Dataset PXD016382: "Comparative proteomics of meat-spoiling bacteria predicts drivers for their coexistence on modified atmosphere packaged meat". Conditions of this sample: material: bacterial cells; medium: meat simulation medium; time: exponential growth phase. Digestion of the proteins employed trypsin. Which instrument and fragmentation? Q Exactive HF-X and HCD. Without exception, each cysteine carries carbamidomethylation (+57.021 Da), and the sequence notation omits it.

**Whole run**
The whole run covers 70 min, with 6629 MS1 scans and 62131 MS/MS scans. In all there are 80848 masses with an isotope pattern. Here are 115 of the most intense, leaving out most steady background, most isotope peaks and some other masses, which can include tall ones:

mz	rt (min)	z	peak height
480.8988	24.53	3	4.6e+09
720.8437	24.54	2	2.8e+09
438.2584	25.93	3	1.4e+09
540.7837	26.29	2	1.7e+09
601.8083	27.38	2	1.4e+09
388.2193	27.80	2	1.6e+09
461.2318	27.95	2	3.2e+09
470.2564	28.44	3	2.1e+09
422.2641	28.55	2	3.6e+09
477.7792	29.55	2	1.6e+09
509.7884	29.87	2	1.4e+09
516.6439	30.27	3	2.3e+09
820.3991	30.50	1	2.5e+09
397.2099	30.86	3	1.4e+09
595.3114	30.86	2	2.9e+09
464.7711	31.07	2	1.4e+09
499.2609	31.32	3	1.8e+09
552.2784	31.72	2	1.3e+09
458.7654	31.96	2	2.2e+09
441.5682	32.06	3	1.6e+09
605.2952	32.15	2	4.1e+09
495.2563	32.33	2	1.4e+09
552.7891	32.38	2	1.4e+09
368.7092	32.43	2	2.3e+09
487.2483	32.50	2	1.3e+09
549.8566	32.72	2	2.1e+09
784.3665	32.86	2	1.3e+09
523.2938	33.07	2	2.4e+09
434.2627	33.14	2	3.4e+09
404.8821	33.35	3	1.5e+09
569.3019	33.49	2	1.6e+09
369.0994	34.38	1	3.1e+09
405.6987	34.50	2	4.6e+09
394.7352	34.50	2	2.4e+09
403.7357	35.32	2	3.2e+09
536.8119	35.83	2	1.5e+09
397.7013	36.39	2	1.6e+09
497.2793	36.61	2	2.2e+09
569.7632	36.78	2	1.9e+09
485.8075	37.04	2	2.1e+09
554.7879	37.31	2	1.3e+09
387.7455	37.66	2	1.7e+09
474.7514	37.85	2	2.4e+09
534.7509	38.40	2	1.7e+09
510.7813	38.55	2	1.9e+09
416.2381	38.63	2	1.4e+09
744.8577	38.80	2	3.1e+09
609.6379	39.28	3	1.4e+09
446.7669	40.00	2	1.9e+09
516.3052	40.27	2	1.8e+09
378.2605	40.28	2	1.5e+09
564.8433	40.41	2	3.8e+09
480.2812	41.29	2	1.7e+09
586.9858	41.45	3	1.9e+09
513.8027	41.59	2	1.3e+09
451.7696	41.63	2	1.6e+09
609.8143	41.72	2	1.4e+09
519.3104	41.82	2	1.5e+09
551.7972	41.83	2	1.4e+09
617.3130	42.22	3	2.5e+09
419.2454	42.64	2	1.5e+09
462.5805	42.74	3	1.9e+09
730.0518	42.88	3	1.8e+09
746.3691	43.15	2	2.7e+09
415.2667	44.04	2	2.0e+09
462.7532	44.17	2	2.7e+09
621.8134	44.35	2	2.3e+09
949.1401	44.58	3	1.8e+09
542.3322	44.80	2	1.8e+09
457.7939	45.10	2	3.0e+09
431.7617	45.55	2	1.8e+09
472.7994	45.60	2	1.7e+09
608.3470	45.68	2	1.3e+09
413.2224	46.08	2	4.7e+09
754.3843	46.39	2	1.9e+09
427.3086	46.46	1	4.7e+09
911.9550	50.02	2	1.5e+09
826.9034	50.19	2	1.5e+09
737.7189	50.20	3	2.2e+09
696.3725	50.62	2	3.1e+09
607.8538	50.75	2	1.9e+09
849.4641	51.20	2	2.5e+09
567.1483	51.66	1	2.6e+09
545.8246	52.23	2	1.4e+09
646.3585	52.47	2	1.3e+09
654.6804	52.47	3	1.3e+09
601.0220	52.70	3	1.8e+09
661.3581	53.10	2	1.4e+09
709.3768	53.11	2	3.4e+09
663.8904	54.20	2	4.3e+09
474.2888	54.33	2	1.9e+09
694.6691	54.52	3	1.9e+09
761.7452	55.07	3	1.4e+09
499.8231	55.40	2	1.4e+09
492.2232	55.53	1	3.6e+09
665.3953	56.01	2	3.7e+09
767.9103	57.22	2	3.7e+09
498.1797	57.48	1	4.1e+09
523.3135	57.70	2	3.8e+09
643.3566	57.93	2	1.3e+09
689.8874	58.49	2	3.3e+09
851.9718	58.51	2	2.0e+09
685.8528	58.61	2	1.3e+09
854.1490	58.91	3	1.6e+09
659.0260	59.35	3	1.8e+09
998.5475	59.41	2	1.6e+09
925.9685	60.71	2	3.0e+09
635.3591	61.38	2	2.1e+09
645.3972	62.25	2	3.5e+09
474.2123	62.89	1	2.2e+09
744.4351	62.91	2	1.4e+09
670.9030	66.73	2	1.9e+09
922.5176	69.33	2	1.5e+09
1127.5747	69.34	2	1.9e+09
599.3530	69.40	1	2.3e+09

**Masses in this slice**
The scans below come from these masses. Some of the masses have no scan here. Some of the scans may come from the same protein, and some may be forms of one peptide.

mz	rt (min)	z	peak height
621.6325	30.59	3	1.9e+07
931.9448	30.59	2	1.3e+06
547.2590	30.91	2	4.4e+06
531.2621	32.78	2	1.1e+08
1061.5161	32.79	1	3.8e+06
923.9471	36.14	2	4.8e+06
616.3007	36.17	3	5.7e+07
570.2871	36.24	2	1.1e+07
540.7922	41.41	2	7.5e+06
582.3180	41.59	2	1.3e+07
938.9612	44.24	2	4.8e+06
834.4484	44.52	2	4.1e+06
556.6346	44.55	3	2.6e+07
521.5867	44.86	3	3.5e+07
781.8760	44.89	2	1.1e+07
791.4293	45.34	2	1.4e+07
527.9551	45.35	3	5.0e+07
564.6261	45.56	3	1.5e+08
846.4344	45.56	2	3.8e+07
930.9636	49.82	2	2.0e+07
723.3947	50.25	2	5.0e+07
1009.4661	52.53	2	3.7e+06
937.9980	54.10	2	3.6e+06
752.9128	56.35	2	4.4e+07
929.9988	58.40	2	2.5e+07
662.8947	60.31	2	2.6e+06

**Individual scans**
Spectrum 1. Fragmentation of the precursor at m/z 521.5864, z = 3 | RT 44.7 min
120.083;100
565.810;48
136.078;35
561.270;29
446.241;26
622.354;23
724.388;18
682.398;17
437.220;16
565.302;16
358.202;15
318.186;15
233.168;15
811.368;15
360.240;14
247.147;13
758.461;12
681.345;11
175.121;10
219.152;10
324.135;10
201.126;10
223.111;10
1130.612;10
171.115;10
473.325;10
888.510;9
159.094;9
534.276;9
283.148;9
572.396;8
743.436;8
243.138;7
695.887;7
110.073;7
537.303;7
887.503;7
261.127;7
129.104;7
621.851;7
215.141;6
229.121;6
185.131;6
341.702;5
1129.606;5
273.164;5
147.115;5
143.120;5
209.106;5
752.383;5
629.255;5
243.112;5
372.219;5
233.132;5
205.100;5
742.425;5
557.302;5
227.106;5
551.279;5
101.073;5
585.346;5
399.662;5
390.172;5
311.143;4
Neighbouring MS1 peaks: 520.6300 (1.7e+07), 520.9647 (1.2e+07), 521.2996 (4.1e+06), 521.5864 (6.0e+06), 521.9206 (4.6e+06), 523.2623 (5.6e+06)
Candidate sequences:
- AHDLPFASYDGVDR 99%
From: 3-deoxy-7-phosphoheptulonate synthase (aroF, A0AAW9JVY2)
Identified fragments:
110.073  immonium H
120.083  immonium F
136.078  immonium Y
175.121  y1
209.106  b2
324.135  b3
437.220  b4
446.241  y4
534.276  b5
561.270  y5
681.345  b6
724.388  a7
752.383  b7
811.368  y7

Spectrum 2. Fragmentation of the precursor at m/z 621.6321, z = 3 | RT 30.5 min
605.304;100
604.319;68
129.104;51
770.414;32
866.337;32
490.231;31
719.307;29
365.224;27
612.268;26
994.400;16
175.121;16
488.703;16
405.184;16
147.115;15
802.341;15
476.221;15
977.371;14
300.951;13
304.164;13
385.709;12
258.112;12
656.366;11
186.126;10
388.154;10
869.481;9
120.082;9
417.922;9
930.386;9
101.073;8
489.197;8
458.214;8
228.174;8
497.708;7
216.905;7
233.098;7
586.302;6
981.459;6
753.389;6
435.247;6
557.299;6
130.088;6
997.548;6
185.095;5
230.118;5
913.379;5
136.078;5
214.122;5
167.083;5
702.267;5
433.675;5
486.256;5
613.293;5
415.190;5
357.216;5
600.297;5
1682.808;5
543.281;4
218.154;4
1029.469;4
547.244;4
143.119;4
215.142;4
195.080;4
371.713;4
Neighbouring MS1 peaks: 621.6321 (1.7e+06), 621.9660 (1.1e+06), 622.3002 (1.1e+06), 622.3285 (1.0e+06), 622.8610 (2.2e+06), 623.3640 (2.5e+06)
Candidate sequences:
- VKEEGLNVQM[+15.9949]NDGEER 99%
From: 3-deoxy-7-phosphoheptulonate synthase (aroF, A0AAW9JVY2)
Identified fragments:
101.073  immonium Q
175.121  y1
228.174  b2
304.164  y2
357.216  b3
385.709  b7 2+
415.190  y3-H2O
433.675  y7 2+
435.247  b8 2+
486.256  b4
488.703  y8-H2O 2+
489.197  y8-NH3 2+
490.231  y4
497.708  y8 2+
543.281  b5
547.244  y9 2+
600.297  precursor-CH4SO 3+
656.366  b6
702.267  y6-NH3
719.307  y6
753.389  b7-NH3
770.414  b7
802.341  y7-CH4SO
866.337  y7
869.481  b8
977.371  y8-NH3
994.400  y8
997.548  b9
1029.469  y9-CH4SO

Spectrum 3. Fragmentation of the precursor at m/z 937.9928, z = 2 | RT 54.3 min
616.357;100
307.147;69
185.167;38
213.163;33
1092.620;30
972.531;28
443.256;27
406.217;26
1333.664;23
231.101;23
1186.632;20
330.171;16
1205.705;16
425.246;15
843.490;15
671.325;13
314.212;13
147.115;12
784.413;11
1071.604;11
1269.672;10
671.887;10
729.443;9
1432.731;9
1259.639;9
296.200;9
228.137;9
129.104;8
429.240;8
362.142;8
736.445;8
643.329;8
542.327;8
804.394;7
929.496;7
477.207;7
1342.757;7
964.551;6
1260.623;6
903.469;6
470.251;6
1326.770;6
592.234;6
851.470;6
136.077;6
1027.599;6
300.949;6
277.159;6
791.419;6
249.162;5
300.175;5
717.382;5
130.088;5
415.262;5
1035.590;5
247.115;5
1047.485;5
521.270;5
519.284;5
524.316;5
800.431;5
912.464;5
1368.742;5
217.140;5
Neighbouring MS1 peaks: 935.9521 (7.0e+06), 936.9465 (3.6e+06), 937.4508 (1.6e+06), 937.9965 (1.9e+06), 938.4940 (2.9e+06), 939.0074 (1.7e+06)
Candidate sequences:
- VITEVM[+15.9949]DVENLPLVCK 99%
From: 3-deoxy-7-phosphoheptulonate synthase (aroF, A0AAW9JVY2)
Identified fragments:
129.104  y1-H2O
130.088  y1-NH3
147.115  y1
185.167  a2
213.163  b2
228.137  NL internal
231.101  TE internal
247.115  VM[+15.9949] internal
296.200  b3-H2O
307.147  y2
314.212  b3
330.171  TEV internal
362.142  VM[+15.9949]D internal
406.217  y3
415.262  a4
425.246  b4-H2O
443.256  b4
470.251  PLVC internal
477.207  TEVM[+15.9949] internal
524.316  b5-H2O
542.327  b5
616.357  y5
729.443  y6
804.394  b7
843.490  y7
903.469  b8
972.531  y8
1071.604  y9
1186.632  y10
1259.639  b11
1269.672  y11-CH4SO
1333.664  y11
1368.742  y12-CH4SO
1432.731  y12
Apparently also in the isolation window: IYEQHLGAIDLYLTAR [z=2] - b2 277.159, b5 671.325, y6 736.445, b6 784.413, y7 851.470, b8 912.464, y10 1092.620, y11 1205.705

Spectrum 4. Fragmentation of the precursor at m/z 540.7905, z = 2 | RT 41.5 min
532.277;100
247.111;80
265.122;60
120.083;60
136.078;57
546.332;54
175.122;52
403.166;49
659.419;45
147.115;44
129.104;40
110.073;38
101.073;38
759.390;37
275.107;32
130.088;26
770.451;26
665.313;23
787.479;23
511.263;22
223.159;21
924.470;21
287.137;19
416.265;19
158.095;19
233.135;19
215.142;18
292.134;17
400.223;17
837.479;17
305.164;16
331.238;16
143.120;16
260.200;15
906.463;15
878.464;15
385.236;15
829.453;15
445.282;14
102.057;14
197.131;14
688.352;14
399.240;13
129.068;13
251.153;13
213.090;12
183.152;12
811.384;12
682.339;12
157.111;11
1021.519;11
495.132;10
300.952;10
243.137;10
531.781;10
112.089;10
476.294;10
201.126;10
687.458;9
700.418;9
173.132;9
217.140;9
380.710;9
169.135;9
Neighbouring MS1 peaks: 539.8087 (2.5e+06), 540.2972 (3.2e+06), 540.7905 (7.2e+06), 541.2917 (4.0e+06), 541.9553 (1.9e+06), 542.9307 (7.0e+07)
Candidate sequences:
- RLEW[+31.9898]AAFR 45%
- RIEW[+31.9898]AAFR 45%
I/L variants: identical fragment masses.
From: Glutamine synthetase (glnA, A0AAW9JX88)
Identified fragments, taking the likeliest candidate:
102.057  immonium E
112.089  immonium R-NH3
120.083  immonium F
157.111  y1-H2O
158.095  y1-NH3
175.122  y1
305.164  y2-NH3
399.240  b3
531.781  precursor-H2O 2+
532.277  precursor-NH3 2+
665.313  y5-NH3
682.339  y5
688.352  b5
759.390  b6
811.384  y6
878.464  a7
906.463  b7
924.470  y7

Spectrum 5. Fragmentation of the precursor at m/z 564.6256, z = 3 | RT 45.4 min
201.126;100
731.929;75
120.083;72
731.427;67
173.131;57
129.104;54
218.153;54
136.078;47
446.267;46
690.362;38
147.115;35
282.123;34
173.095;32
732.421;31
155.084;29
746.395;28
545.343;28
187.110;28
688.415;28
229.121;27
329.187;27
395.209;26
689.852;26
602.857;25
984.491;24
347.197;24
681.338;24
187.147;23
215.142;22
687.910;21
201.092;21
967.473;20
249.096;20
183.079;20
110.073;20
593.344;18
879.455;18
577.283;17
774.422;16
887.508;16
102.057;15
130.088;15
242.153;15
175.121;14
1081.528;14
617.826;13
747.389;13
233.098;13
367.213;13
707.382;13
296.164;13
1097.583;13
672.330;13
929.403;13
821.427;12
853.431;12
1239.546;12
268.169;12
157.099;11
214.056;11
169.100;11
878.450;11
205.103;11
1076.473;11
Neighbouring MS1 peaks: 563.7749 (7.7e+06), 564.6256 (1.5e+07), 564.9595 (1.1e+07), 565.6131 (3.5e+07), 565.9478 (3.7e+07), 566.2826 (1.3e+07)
Candidate sequences:
- EALGSHIYNNFVEAK 99%
From: Glutamine synthetase (glnA, A0AAW9JX88)
Identified fragments:
102.057  a1
110.073  immonium H
120.083  immonium F
129.104  y1-H2O
130.088  y1-NH3
136.078  immonium Y
147.115  y1
173.095  a2
183.079  b2-H2O
201.092  b2
201.126  y2-NH3
218.153  y2
229.121  VE internal
242.153  ALG internal
282.123  GSH internal
296.164  b3-H2O
329.187  y3-H2O
347.197  y3
395.209  LGSH internal
446.267  y4
577.283  b6-H2O
593.344  y5
617.826  y10 2+
681.338  y12-NH3 2+
689.852  y12 2+
690.362  b7-H2O
707.382  y6
746.395  y13 2+
821.427  y7
853.431  b8-H2O
967.473  b9-H2O
984.491  y8
1081.528  b10-H2O
1097.583  y9

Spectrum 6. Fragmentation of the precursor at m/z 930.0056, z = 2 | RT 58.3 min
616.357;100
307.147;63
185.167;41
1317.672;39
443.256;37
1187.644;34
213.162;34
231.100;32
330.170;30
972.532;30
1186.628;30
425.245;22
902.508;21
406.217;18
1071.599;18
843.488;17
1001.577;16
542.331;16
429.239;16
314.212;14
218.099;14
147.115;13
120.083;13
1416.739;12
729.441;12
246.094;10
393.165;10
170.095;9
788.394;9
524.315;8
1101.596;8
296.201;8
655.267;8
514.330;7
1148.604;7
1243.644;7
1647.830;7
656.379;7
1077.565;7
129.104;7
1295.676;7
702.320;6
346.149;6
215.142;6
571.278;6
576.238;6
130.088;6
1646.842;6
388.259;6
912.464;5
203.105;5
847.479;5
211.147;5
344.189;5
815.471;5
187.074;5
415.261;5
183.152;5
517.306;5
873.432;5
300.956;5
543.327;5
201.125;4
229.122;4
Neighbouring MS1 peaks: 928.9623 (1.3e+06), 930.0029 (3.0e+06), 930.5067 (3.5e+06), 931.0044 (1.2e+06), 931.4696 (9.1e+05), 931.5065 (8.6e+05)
Relative to scan 3, the neutral mass is about 15.97 Da lighter. Shared peaks include that scan's y2, y3, y5, y6, y7, y8, y9 and y10. Moved by the same mass: that scan's b11 to 1243.644, y11 to 1317.672, y12 to 1416.739.
Candidate sequences:
- VITEVMDVENLPLVCK 90%
From: 3-deoxy-7-phosphoheptulonate synthase (aroF, A0AAW9JVY2)
Identified fragments:
129.104  y1-H2O
130.088  y1-NH3
147.115  y1
183.152  LP-CO internal
185.167  a2
201.125  EV-CO internal
203.105  TE-CO internal
211.147  LP internal
213.162  b2
215.142  IT internal
229.122  EV internal
231.100  TE internal
296.201  b3-H2O
307.147  y2
314.212  b3
330.170  TEV internal
346.149  VMD internal
406.217  y3
415.261  a4
425.245  b4-H2O
443.256  b4
514.330  a5
524.315  b5-H2O
542.331  b5
616.357  y5
729.441  y6
788.394  b7
843.488  y7
972.532  y8
1071.599  y9
1186.628  y10
1243.644  b11
1317.672  y11
1416.739  y12
1646.842  y14

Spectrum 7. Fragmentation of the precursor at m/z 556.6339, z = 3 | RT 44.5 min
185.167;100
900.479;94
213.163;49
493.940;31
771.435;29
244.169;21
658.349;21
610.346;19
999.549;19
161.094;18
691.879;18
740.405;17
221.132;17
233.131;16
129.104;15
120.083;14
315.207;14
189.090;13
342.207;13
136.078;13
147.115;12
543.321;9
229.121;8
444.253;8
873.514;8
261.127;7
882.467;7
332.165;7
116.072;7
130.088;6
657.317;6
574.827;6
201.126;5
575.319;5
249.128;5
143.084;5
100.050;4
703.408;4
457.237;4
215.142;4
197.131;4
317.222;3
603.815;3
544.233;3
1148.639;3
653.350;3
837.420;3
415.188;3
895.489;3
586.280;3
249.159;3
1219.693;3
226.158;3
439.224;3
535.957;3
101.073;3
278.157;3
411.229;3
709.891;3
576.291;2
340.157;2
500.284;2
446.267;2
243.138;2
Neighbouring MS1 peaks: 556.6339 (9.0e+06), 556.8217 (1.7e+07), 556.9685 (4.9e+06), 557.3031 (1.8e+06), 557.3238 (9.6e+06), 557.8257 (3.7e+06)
Candidate sequences:
- TSPYAFQGLKEEGLK 99%
From: 3-deoxy-7-phosphoheptulonate synthase (aroF, A0AAW9JVY2)
Identified fragments:
101.073  immonium Q
120.083  immonium F
129.104  y1-H2O
130.088  y1-NH3
136.078  immonium Y
147.115  y1
161.094  a2
189.090  b2
317.222  y3
332.165  PYA internal
446.267  y4
493.940  y13 3+
574.827  y10 2+
610.346  y11 2+
691.879  y12 2+
703.408  y6
740.405  y13 2+
873.514  y8
1148.639  y10
1219.693  y11
Apparently also in the isolation window: IVEIDVEAPK [z=2] - b2 213.163, y2 244.169, y3 315.207, b3 342.207, y4 444.253, y5 543.321, y6 658.349, y7 771.435, y8 900.479, y9 999.549

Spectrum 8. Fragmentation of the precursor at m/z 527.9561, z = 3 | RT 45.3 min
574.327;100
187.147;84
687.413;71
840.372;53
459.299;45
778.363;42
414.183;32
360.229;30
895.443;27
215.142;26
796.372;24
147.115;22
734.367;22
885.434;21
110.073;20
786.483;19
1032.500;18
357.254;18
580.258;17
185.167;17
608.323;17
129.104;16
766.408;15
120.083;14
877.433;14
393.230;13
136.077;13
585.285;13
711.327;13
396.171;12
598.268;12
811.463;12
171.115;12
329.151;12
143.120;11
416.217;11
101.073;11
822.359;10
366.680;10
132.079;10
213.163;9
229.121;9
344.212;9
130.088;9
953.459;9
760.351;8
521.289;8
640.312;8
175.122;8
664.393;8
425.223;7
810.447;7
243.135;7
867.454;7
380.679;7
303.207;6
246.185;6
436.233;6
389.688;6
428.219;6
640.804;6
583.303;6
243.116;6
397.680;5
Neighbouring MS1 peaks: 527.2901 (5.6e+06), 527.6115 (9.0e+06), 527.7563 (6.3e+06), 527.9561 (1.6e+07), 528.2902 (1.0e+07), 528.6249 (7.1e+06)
Candidate sequences:
- EFHPSPTVIDVGGVK 99%
From: 3-deoxy-7-phosphoheptulonate synthase (aroF, A0AAW9JVY2)
Identified fragments:
110.073  immonium H
120.083  immonium F
129.104  y1-H2O
130.088  y1-NH3
147.115  y1
185.167  VI-CO internal
213.163  VI internal
229.121  ID internal
246.185  y2
303.207  y3
329.151  DVGG internal
344.212  y7 2+
360.229  y4
389.688  b7-H2O 2+
396.171  b3-H2O
414.183  b3
459.299  y5
574.327  y6
580.258  b5-H2O
598.268  b5
687.413  y7
778.363  b7-H2O
786.483  y8
796.372  b7
867.454  a8
877.433  b8-H2O
895.443  b8
Apparently also in the isolation window: LGIQHFGGYSQFAR [z=3] - b2 171.115, y1 175.122, y3 393.230, y4 521.289, y5 608.323, y8 885.434, y9 1032.500

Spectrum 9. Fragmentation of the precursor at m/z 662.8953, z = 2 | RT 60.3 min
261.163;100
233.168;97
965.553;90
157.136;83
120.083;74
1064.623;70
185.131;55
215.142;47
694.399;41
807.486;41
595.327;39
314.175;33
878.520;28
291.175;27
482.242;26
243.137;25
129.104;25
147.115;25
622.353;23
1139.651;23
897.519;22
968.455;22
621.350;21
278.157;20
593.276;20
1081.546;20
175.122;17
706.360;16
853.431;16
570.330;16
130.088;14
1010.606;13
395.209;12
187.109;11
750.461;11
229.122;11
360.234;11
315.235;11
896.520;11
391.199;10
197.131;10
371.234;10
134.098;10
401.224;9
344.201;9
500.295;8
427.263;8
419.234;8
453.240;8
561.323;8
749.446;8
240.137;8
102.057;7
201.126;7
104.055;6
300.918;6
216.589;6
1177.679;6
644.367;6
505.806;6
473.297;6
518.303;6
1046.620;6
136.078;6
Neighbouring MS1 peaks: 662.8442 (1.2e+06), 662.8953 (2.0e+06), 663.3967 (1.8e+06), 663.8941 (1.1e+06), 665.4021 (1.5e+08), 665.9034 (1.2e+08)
Candidate sequences: none found

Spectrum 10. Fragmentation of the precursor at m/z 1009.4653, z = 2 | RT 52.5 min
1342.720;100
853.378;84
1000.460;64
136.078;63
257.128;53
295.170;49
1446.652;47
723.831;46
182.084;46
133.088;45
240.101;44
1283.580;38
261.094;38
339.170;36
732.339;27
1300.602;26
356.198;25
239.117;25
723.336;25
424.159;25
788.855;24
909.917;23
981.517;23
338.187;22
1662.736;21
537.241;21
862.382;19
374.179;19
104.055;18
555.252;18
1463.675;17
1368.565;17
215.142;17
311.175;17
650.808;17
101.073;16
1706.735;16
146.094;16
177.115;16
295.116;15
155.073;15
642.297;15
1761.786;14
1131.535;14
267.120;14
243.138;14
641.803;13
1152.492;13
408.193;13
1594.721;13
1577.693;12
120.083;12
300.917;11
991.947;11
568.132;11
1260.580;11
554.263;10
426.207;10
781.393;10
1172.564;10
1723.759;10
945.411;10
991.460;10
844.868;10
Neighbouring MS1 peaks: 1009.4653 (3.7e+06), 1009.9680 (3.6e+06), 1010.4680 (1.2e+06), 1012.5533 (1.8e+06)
Candidate sequences:
- QQVSEWEREQYMELY 99%
From: Glutamine synthetase (glnA, A0AAW9JX88)
Identified fragments:
101.073  a1
104.055  immonium M
136.078  immonium Y
182.084  y1
215.142  EL-CO internal
239.117  b2-H2O
240.101  b2-NH3
243.138  EL internal
257.128  b2
261.094  ME internal
267.120  YM-CO internal
295.116  YM internal
295.170  y2
338.187  b3-H2O
339.170  b3-NH3
356.198  b3
374.179  MEL internal
424.159  YME internal
426.207  b4-NH3
537.241  y4-H2O
554.263  b5-H2O
555.252  y4
641.803  b10-H2O 2+
642.297  b10-NH3 2+
650.808  b10 2+
723.336  b11-H2O 2+
723.831  y10 2+
732.339  b11 2+
788.855  b12-H2O 2+
853.378  b13-H2O 2+
862.382  b13 2+
909.917  b14-H2O 2+
1000.460  precursor-H2O 2+
1131.535  y8
1172.564  b9
1260.580  y9
1283.580  b10-NH3
1300.602  b10
1446.652  y10
1463.675  b11
1577.693  b12-NH3
1594.721  b12
1662.736  y12
1706.735  b13-NH3
1723.759  b13
1761.786  y13

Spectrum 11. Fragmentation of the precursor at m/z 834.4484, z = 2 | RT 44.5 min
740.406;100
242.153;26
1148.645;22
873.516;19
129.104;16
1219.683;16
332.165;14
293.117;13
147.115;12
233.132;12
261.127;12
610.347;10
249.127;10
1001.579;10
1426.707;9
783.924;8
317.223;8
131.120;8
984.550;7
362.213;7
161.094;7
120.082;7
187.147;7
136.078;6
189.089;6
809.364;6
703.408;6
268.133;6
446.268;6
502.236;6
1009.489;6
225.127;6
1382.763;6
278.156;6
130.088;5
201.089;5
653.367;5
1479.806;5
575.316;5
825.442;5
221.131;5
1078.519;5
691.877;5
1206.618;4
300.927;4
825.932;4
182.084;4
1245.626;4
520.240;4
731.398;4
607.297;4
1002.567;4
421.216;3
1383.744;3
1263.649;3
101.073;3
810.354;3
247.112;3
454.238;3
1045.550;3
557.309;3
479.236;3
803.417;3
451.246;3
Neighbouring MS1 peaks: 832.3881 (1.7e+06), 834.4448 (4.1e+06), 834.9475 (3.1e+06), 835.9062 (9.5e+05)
The same neutral mass as scan 7, at another charge and at about the same time. Recurring here: scan 7's y4, y6, y8, y10, y11, y11 2+, y12 2+ and y13 2+.
Candidate sequences:
- TSPYAFQGLKEEGLK 99%
From: 3-deoxy-7-phosphoheptulonate synthase (aroF, A0AAW9JVY2)
Identified fragments:
101.073  immonium Q
120.082  immonium F
129.104  y1-H2O
130.088  y1-NH3
136.078  immonium Y
147.115  y1
161.094  a2
189.089  b2
233.132  PY-CO internal
261.127  PY internal
268.133  b3-H2O
317.223  y3
332.165  PYA internal
446.268  y4
479.236  PYAF internal
502.236  b5-H2O
575.316  y5
607.297  PYAFQ internal
610.347  y11 2+
691.877  y12 2+
703.408  y6
731.398  y13-H2O 2+
740.406  y13 2+
783.924  y14 2+
825.442  precursor-H2O 2+
825.932  precursor-NH3 2+
873.516  y8
984.550  y9-NH3
1001.579  y9
1148.645  y10
1219.683  y11
1382.763  y12
1479.806  y13

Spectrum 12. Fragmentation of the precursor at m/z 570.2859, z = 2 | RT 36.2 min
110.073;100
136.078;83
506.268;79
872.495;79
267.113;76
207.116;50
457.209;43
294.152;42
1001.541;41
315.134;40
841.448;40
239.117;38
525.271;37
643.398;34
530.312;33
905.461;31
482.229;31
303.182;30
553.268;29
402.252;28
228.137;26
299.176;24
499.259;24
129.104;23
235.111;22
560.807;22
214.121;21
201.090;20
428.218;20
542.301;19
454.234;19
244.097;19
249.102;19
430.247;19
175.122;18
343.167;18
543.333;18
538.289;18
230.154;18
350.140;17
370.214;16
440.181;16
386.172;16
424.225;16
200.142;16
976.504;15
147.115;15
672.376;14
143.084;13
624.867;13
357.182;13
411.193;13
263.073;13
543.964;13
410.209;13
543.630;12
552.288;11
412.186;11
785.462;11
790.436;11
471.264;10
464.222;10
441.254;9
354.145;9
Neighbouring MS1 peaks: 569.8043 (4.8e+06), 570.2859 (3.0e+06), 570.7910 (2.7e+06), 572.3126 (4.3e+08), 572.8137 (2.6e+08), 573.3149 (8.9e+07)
Candidate sequences:
- YADM[+15.9949]LQVGAR 99%
From: 3-deoxy-7-phosphoheptulonate synthase (aroF, A0AAW9JVY2)
Identified fragments:
136.078  immonium Y
175.122  y1
207.116  a2
228.137  VGA internal
235.111  b2
303.182  y3
350.140  b3
402.252  y4
530.312  y5
538.289  precursor-CH4SO 2+
643.398  y6
790.436  y7
905.461  y8
976.504  y9
Apparently also in the isolation window: HESLELPASR [z=2] - b2 267.113, b3 354.145, y4 430.247, y5 543.333, y6 672.376, y7 785.462, y8 872.495, y9 1001.541

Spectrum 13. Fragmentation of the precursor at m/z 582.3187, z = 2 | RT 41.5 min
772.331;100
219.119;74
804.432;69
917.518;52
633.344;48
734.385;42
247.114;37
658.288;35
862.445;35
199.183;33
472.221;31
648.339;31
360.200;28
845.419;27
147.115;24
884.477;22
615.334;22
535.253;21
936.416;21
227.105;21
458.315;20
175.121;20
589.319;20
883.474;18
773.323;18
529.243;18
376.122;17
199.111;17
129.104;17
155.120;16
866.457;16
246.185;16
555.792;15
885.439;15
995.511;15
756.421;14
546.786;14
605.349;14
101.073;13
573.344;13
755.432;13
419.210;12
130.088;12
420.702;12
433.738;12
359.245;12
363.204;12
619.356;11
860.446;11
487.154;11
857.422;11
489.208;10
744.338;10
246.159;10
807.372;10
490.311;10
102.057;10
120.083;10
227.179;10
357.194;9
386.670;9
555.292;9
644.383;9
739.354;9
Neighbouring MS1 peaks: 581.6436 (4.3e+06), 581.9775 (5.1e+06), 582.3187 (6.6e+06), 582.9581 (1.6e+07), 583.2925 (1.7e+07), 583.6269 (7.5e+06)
Candidate sequences:
- M[+15.9949]VIGVIGDTSR 99%
From: 3-deoxy-7-phosphoheptulonate synthase (aroF, A0AAW9JVY2)
Identified fragments:
175.121  y1
219.119  a2
247.114  b2
360.200  b3
363.204  y3
535.253  y5
648.339  y6
804.432  y8
917.518  y9

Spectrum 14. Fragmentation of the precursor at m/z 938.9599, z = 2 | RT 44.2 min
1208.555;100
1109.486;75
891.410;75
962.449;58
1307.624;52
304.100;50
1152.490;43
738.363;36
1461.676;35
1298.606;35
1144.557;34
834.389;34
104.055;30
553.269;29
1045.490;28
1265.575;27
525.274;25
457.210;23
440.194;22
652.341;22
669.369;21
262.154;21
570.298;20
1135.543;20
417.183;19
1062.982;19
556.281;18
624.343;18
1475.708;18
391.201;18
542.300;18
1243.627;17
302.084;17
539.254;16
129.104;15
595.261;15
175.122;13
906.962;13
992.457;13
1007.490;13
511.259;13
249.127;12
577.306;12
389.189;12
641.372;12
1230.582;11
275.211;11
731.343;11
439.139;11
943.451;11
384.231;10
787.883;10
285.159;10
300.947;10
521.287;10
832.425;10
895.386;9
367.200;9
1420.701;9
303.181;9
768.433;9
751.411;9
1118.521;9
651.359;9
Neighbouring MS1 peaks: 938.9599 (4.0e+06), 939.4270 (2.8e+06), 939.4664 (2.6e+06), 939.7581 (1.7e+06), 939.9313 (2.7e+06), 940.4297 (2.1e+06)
Candidate sequences:
- IGDGNLVVM[+15.9949]AGPCSVESR 99%
From: 3-deoxy-7-phosphoheptulonate synthase (aroF, A0AAW9JVY2)
Identified fragments:
104.055  immonium M
175.122  y1
262.154  y2
285.159  GNL internal
384.231  GNLV internal
391.201  y3
457.210  b5
542.300  a6
553.269  b6-NH3
570.298  b6
577.306  y5
641.372  a7
651.359  b7-H2O
652.341  b7-NH3
669.369  b7
751.411  b8-NH3
768.433  b8
787.883  y15-NH3 2+
834.389  y7
891.410  y8
906.962  precursor-CH4SO 2+
962.449  y9
1045.490  y10-CH4SO
1109.486  y10
1144.557  y11-CH4SO
1208.555  y11
1243.627  y12-CH4SO
1307.624  y12
1420.701  y13
Apparently also in the isolation window: GDMIYYQDEEIMDKK [z=2] - y2 275.211, b3 304.100, b4 417.183, y8 1007.490, y9 1135.543, y10 1298.606, y11 1461.676

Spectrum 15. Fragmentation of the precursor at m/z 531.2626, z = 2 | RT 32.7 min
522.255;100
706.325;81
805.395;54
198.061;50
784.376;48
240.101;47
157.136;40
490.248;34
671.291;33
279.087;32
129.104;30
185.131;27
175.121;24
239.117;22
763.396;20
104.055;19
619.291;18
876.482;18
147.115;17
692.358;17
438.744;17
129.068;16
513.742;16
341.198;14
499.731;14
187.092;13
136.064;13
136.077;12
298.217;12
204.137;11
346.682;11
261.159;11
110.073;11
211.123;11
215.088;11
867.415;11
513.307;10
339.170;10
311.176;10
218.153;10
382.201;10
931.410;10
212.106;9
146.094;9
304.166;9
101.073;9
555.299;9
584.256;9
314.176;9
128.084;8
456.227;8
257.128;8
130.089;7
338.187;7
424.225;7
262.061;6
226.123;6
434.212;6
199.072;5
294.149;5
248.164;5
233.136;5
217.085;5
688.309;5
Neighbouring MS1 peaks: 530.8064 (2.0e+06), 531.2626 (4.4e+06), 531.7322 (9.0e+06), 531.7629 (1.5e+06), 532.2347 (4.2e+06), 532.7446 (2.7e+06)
Against scan 10, the neutral mass is about 956.41 Da lighter. Recurring here: that scan's b2. Moved by the same mass: scan 10's y9 to 304.166 (y2 here), y10 to 490.248 (y3 here), y12 to 706.325 (y5 here), y13 to 805.395 (y6 here).
Candidate sequences:
- QQVSEWER 99%
From: Glutamine synthetase (glnA, A0AAW9JX88)
Identified fragments:
101.073  a1
175.121  y1
239.117  b2-H2O
240.101  b2-NH3
257.128  b2
304.166  y2
338.187  b3-H2O
339.170  b3-NH3
490.248  y3
522.255  precursor-H2O 2+
619.291  y4
688.309  y5-H2O
706.325  y5
805.395  y6

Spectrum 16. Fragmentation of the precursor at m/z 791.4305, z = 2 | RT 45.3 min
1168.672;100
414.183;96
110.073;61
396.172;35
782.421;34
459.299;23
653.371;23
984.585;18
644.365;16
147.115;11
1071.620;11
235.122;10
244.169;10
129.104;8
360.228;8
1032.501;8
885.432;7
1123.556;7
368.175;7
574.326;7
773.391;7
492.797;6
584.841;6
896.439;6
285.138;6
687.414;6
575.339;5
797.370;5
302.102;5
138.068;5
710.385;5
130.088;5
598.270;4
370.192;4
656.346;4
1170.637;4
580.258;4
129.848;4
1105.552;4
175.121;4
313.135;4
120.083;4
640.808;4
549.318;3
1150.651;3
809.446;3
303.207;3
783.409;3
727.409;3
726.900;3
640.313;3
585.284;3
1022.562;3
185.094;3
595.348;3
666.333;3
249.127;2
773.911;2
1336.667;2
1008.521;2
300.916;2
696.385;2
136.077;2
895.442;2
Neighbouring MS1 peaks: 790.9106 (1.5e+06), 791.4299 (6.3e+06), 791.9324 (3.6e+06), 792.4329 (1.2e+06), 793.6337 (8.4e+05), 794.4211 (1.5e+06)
Same neutral mass as scan 8, at another charge and at about the same time. The peaks in common include scan 8's b5, b8, y1, y3, y4, y5, y6 and y7.
Candidate sequences:
- EFHPSPTVIDVGGVK 99%
From: 3-deoxy-7-phosphoheptulonate synthase (aroF, A0AAW9JVY2)
Identified fragments:
110.073  immonium H
120.083  immonium F
129.104  y1-H2O
130.088  y1-NH3
147.115  y1
185.094  PS internal
235.122  HP internal
249.127  a2
285.138  FH internal
303.207  y3
360.228  y4
396.172  b3-H2O
414.183  b3
459.299  y5
492.797  y10 2+
574.326  y6
580.258  b5-H2O
584.841  y12 2+
595.348  PSPTVI internal
598.270  b5
644.365  y13-H2O 2+
653.371  y13 2+
687.414  y7
726.900  y14 2+
782.421  precursor-H2O 2+
895.442  b8
984.585  y10
1008.521  b9
1071.620  y11
1105.552  b10-H2O
1123.556  b10
1150.651  y12-H2O
1168.672  y12
1336.667  b13

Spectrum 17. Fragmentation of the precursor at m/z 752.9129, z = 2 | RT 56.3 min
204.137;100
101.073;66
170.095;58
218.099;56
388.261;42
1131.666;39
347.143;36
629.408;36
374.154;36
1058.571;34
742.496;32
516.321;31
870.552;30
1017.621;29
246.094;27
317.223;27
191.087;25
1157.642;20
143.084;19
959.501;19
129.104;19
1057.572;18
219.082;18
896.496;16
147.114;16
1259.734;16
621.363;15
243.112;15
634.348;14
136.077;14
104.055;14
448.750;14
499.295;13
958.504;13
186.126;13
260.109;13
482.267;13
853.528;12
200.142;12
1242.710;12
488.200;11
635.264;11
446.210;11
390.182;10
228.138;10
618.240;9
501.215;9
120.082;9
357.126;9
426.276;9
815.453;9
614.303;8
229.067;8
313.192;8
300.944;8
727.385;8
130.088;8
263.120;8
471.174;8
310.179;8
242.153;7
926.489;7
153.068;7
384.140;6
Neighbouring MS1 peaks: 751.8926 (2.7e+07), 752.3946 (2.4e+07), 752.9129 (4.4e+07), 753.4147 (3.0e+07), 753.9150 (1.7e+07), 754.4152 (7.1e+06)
Candidate sequences:
- NMQNFQLLQAIGK 99%
From: 3-deoxy-7-phosphoheptulonate synthase (aroF, A0AAW9JVY2)
Identified fragments:
101.073  immonium Q
104.055  immonium M
120.082  immonium F
129.104  y1-H2O
130.088  y1-NH3
147.114  y1
186.126  y2-H2O
204.137  y2
218.099  a2
229.067  b2-NH3
242.153  QL internal
243.112  QN internal
246.094  b2
260.109  MQ internal
313.192  LQA internal
317.223  y3
357.126  b3-NH3
374.154  b3
388.261  y4
390.182  QNF internal
426.276  LLQA internal
471.174  b4-NH3
488.200  b4
499.295  y5-NH3
516.321  y5
618.240  b5-NH3
629.408  y6
635.264  b5
742.496  y7
853.528  y8-NH3
870.552  y8
1017.621  y9
1131.666  y10
1242.710  y11-NH3
1259.734  y11
Apparently also in the isolation window: SMQVVDTFITAYK [z=2] - b2 219.082, y2 310.179, b3 347.143, b4 446.210, y4 482.267, y8 958.504, y9 1057.572

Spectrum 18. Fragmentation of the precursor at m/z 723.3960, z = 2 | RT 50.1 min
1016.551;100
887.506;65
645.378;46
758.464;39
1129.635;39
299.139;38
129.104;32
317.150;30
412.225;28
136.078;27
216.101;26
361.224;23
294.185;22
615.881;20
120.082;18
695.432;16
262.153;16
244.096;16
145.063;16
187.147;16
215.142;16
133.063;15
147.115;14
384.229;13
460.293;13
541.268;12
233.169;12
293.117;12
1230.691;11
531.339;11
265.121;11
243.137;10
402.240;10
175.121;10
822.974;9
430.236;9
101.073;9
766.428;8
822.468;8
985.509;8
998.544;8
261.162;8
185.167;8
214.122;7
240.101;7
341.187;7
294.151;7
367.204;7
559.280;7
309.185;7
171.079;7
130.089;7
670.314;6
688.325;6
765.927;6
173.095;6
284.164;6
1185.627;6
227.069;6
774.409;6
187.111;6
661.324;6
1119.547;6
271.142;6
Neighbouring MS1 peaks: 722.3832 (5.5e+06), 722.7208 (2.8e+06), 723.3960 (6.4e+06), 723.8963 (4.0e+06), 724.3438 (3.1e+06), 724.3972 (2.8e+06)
Candidate sequences:
- SGATLEEINAVVSR 99%
From: 3-deoxy-7-phosphoheptulonate synthase (aroF, A0AAW9JVY2)
Identified fragments:
145.063  b2
173.095  AT internal
175.121  y1
187.111  VS internal
187.147  TL-CO internal
215.142  TL internal
216.101  b3
243.137  LE internal
262.153  y2
299.139  b4-H2O
317.150  b4
361.224  y3
384.229  NAVV internal
402.240  a5
412.225  b5-H2O
430.236  b5
460.293  y4
541.268  b6-H2O
559.280  b6
645.378  y6
670.314  b7-H2O
688.325  b7
758.464  y7
887.506  y8
998.544  y9-H2O
1016.551  y9
1129.635  y10
1230.691  y11

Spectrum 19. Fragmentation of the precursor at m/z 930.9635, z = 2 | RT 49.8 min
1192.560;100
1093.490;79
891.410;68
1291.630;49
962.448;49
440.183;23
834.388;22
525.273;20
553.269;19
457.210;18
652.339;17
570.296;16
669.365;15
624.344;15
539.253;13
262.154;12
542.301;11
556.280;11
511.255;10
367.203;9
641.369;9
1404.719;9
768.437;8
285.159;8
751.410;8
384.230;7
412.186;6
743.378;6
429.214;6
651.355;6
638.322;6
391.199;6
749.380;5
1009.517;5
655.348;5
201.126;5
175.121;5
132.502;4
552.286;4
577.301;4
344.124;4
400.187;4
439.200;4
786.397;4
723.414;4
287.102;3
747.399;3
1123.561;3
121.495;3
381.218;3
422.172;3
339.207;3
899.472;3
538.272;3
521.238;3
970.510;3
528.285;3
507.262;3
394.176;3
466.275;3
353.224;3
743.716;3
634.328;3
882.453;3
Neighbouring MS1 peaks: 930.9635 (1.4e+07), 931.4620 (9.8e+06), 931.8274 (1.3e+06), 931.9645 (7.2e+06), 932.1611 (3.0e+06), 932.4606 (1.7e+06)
Against scan 14, the neutral mass is about 15.99 Da lighter. The peaks in common include that scan's b8, y1, y2, y3, y5, y7, y8 and y9. Shifted by that mass: that scan's y10 to 1093.490, y11 to 1192.560, y12 to 1291.630, y13 to 1404.719.
Candidate sequences:
- IGDGNLVVMAGPCSVESR 99%
From: 3-deoxy-7-phosphoheptulonate synthase (aroF, A0AAW9JVY2)
Identified fragments:
175.121  y1
262.154  y2
285.159  GNL internal
287.102  DGN internal
344.124  GDGN internal
384.230  GNLV internal
391.199  y3
400.187  DGNL internal
429.214  a5
439.200  b5-H2O
440.183  b5-NH3
457.210  b5
542.301  a6
552.286  b6-H2O
553.269  b6-NH3
570.296  b6
577.301  y5
641.369  a7
651.355  b7-H2O
652.339  b7-NH3
669.365  b7
751.410  b8-NH3
768.437  b8
834.388  y7
882.453  b9-NH3
891.410  y8
899.472  b9
962.448  y9
970.510  b10
1009.517  b11-H2O
1093.490  y10
1192.560  y11
1291.630  y12
1404.719  y13

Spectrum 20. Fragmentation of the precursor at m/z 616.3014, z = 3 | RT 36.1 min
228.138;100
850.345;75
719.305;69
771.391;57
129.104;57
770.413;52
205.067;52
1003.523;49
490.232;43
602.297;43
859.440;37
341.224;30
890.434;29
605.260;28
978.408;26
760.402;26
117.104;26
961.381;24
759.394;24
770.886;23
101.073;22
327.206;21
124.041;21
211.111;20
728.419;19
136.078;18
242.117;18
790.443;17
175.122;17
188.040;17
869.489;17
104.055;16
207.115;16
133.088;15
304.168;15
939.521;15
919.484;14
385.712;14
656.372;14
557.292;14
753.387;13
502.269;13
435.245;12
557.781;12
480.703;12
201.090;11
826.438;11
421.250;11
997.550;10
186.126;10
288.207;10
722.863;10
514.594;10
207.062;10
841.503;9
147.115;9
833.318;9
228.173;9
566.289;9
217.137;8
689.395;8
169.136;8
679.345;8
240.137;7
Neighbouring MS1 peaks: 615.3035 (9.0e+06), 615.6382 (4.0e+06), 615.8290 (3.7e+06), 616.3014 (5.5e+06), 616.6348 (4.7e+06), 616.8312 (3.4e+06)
Against scan 2, this peptide measures about 15.99 Da lighter. Recurring here: scan 2's b7 2+, b8, b8 2+, b9, y1, y2, y4 and y6. Shifted by that mass: that scan's y7 to 850.345, y8 to 978.408.
Candidate sequences:
- VKEEGLNVQMNDGEER 99%
From: 3-deoxy-7-phosphoheptulonate synthase (aroF, A0AAW9JVY2)
Identified fragments:
101.073  immonium Q
104.055  immonium M
175.122  y1
228.173  b2
304.168  y2
327.206  LNV internal
385.712  b7 2+
435.245  b8 2+
480.703  y8-H2O 2+
490.232  y4
605.260  y5
656.372  b6
719.305  y6
753.387  b7-NH3
770.413  b7
833.318  y7-NH3
850.345  y7
869.489  b8
961.381  y8-NH3
978.408  y8
997.550  b9

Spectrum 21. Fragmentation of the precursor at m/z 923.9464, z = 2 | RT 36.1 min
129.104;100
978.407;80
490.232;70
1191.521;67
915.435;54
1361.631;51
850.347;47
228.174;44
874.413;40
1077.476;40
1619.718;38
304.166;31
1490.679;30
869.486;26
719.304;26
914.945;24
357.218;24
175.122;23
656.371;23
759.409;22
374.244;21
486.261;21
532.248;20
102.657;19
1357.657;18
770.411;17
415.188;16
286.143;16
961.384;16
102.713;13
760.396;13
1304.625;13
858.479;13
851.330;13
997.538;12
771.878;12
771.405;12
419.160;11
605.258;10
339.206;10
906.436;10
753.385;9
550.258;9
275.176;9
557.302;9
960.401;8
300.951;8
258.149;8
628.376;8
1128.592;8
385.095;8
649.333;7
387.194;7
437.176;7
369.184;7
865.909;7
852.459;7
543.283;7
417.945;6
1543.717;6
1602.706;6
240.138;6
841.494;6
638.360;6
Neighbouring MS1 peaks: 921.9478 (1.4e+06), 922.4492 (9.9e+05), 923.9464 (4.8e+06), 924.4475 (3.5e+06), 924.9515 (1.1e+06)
The same neutral mass as scan 20, in a different charge state and at about the same time. Shared peaks include that scan's b9, y1, y2, y4, y5, y6, y7 and y8.
Candidate sequences:
- VKEEGLNVQMNDGEER 99%
From: 3-deoxy-7-phosphoheptulonate synthase (aroF, A0AAW9JVY2)
Identified fragments:
175.122  y1
228.174  b2
240.138  KE-H2O internal
258.149  KE internal
304.166  y2
339.206  b3-H2O
357.218  b3
369.184  KEE-H2O internal
387.194  KEE internal
486.261  b4
490.232  y4
543.283  b5
605.258  y5
628.376  a6
638.360  b6-H2O
656.371  b6
719.304  y6
753.385  b7-NH3
770.411  b7
841.494  a8
850.347  y7
852.459  b8-NH3
869.486  b8
874.413  y15 2+
914.945  precursor-H2O 2+
915.435  precursor-NH3 2+
960.401  y8-H2O
961.384  y8-NH3
978.407  y8
997.538  b9
1077.476  y9
1128.592  b10
1191.521  y10
1357.657  b12
1361.631  y12
1490.679  y13
1543.717  b14
1602.706  y14-NH3
1619.718  y14

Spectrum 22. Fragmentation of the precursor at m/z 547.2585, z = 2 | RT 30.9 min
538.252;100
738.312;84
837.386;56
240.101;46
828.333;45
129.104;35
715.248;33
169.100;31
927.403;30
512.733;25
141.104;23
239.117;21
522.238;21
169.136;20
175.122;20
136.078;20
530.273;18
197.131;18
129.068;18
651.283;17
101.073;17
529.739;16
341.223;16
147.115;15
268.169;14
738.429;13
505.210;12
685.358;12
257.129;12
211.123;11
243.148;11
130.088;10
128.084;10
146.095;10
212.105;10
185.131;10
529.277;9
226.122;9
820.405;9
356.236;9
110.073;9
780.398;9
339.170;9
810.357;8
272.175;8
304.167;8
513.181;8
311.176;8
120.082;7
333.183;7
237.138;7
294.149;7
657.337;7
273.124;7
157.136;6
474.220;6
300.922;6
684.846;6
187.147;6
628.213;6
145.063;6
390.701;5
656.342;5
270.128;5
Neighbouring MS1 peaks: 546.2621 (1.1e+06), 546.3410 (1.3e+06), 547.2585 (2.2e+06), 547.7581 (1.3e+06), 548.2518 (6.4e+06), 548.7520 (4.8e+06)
Relative to scan 15, this peptide measures about 31.99 Da heavier. The peaks in common include scan 15's b2, y1 and y2. Moved by the same mass: that scan's y3 to 522.238, y4 to 651.283, y5 to 738.312, y6 to 837.386.
Candidate sequences:
- QQVSEW[+31.9898]ER 90%
From: Glutamine synthetase (glnA, A0AAW9JX88)
Identified fragments:
101.073  a1
175.122  y1
239.117  b2-H2O
240.101  b2-NH3
257.129  b2
304.167  y2
339.170  b3-NH3
474.220  y7-H2O 2+
505.210  y3-NH3
522.238  y3
538.252  precursor-H2O 2+
651.283  y4
738.312  y5
837.386  y6

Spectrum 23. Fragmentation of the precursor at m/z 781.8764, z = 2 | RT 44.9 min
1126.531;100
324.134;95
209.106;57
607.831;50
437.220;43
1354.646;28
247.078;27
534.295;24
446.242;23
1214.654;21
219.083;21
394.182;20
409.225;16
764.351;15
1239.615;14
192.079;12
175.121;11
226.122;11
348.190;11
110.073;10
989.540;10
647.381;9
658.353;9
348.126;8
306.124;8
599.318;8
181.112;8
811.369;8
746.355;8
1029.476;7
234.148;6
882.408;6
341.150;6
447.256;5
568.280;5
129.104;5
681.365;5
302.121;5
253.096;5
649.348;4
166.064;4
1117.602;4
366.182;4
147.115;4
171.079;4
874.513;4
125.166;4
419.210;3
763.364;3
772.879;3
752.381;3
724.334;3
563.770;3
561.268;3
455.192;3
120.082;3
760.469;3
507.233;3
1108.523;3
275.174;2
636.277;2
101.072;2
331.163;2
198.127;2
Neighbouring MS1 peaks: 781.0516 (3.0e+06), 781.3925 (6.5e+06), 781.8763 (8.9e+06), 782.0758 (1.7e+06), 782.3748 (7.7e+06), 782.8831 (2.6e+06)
Same neutral mass as scan 1, at another charge and at about the same time. The peaks in common include that scan's b2, b3, b4, b7, y1, y4, y5 and y7.
Candidate sequences:
- AHDLPFASYDGVDR 99%
From: 3-deoxy-7-phosphoheptulonate synthase (aroF, A0AAW9JVY2)
Identified fragments:
110.073  immonium H
120.082  immonium F
175.121  y1
181.112  a2
209.106  b2
253.096  HD internal
306.124  b3-H2O
324.134  b3
366.182  HDL internal
409.225  a4
419.210  b4-H2O
437.220  b4
446.242  y4
561.268  y5
563.770  y10 2+
724.334  y6
746.355  y13 2+
752.381  b7
811.369  y7
882.408  y8
1029.476  y9
1108.523  y10-H2O
1126.531  y10
1239.615  y11
1354.646  y12
Apparently also in the isolation window: DMTPQDNLISVNSK [z=2] - y1 147.115, y2 234.148, b2 247.078, b3 348.126, y3 348.190, y5 534.295, y6 647.381, y7 760.469, y8 874.513, y9 989.540, y10 1117.602, y11 1214.654

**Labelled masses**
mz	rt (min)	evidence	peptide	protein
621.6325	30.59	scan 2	VKEEGLNVQM[+15.9949]NDGEER	aroF
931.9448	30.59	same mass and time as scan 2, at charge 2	VKEEGLNVQM[+15.9949]NDGEER	aroF
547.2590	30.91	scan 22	QQVSEW[+31.9898]ER	glnA
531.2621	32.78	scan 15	QQVSEWER	glnA
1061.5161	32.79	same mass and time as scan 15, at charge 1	QQVSEWER	glnA
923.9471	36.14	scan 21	VKEEGLNVQMNDGEER	aroF
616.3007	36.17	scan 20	VKEEGLNVQMNDGEER	aroF
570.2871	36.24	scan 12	YADM[+15.9949]LQVGAR	aroF
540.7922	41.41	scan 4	RLEW[+31.9898]AAFR (I or L uncertain)	glnA
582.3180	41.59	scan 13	M[+15.9949]VIGVIGDTSR	aroF
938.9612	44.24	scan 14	IGDGNLVVM[+15.9949]AGPCSVESR	aroF
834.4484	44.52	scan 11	TSPYAFQGLKEEGLK	aroF
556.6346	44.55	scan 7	TSPYAFQGLKEEGLK	aroF
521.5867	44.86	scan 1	AHDLPFASYDGVDR	aroF
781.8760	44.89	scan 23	AHDLPFASYDGVDR	aroF
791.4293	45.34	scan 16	EFHPSPTVIDVGGVK	aroF
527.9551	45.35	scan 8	EFHPSPTVIDVGGVK	aroF
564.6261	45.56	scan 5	EALGSHIYNNFVEAK	glnA
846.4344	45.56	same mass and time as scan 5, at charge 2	EALGSHIYNNFVEAK	glnA
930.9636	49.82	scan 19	IGDGNLVVMAGPCSVESR	aroF
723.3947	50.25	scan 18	SGATLEEINAVVSR	aroF
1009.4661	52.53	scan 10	QQVSEWEREQYMELY	glnA
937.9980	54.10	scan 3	VITEVM[+15.9949]DVENLPLVCK	aroF
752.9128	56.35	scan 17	NMQNFQLLQAIGK	aroF
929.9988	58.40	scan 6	VITEVMDVENLPLVCK	aroF
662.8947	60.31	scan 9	unassigned	-

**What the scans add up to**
- Scans 1, 2, 3, 6, 7, 8, 11, 12, 13, 14, 16, 17, 18, 19, 20, 21 and 23: 10 peptides of 3-deoxy-7-phosphoheptulonate synthase (aroF, A0AAW9JVY2). These scans cover residues 7-61, 75-107, 134-148 and 161-199 of its 336 residues.
- Scans 4, 5, 10, 15 and 22: 4 peptides of Glutamine synthetase (glnA, A0AAW9JX88). These scans cover residues 407-444 of its 444 residues.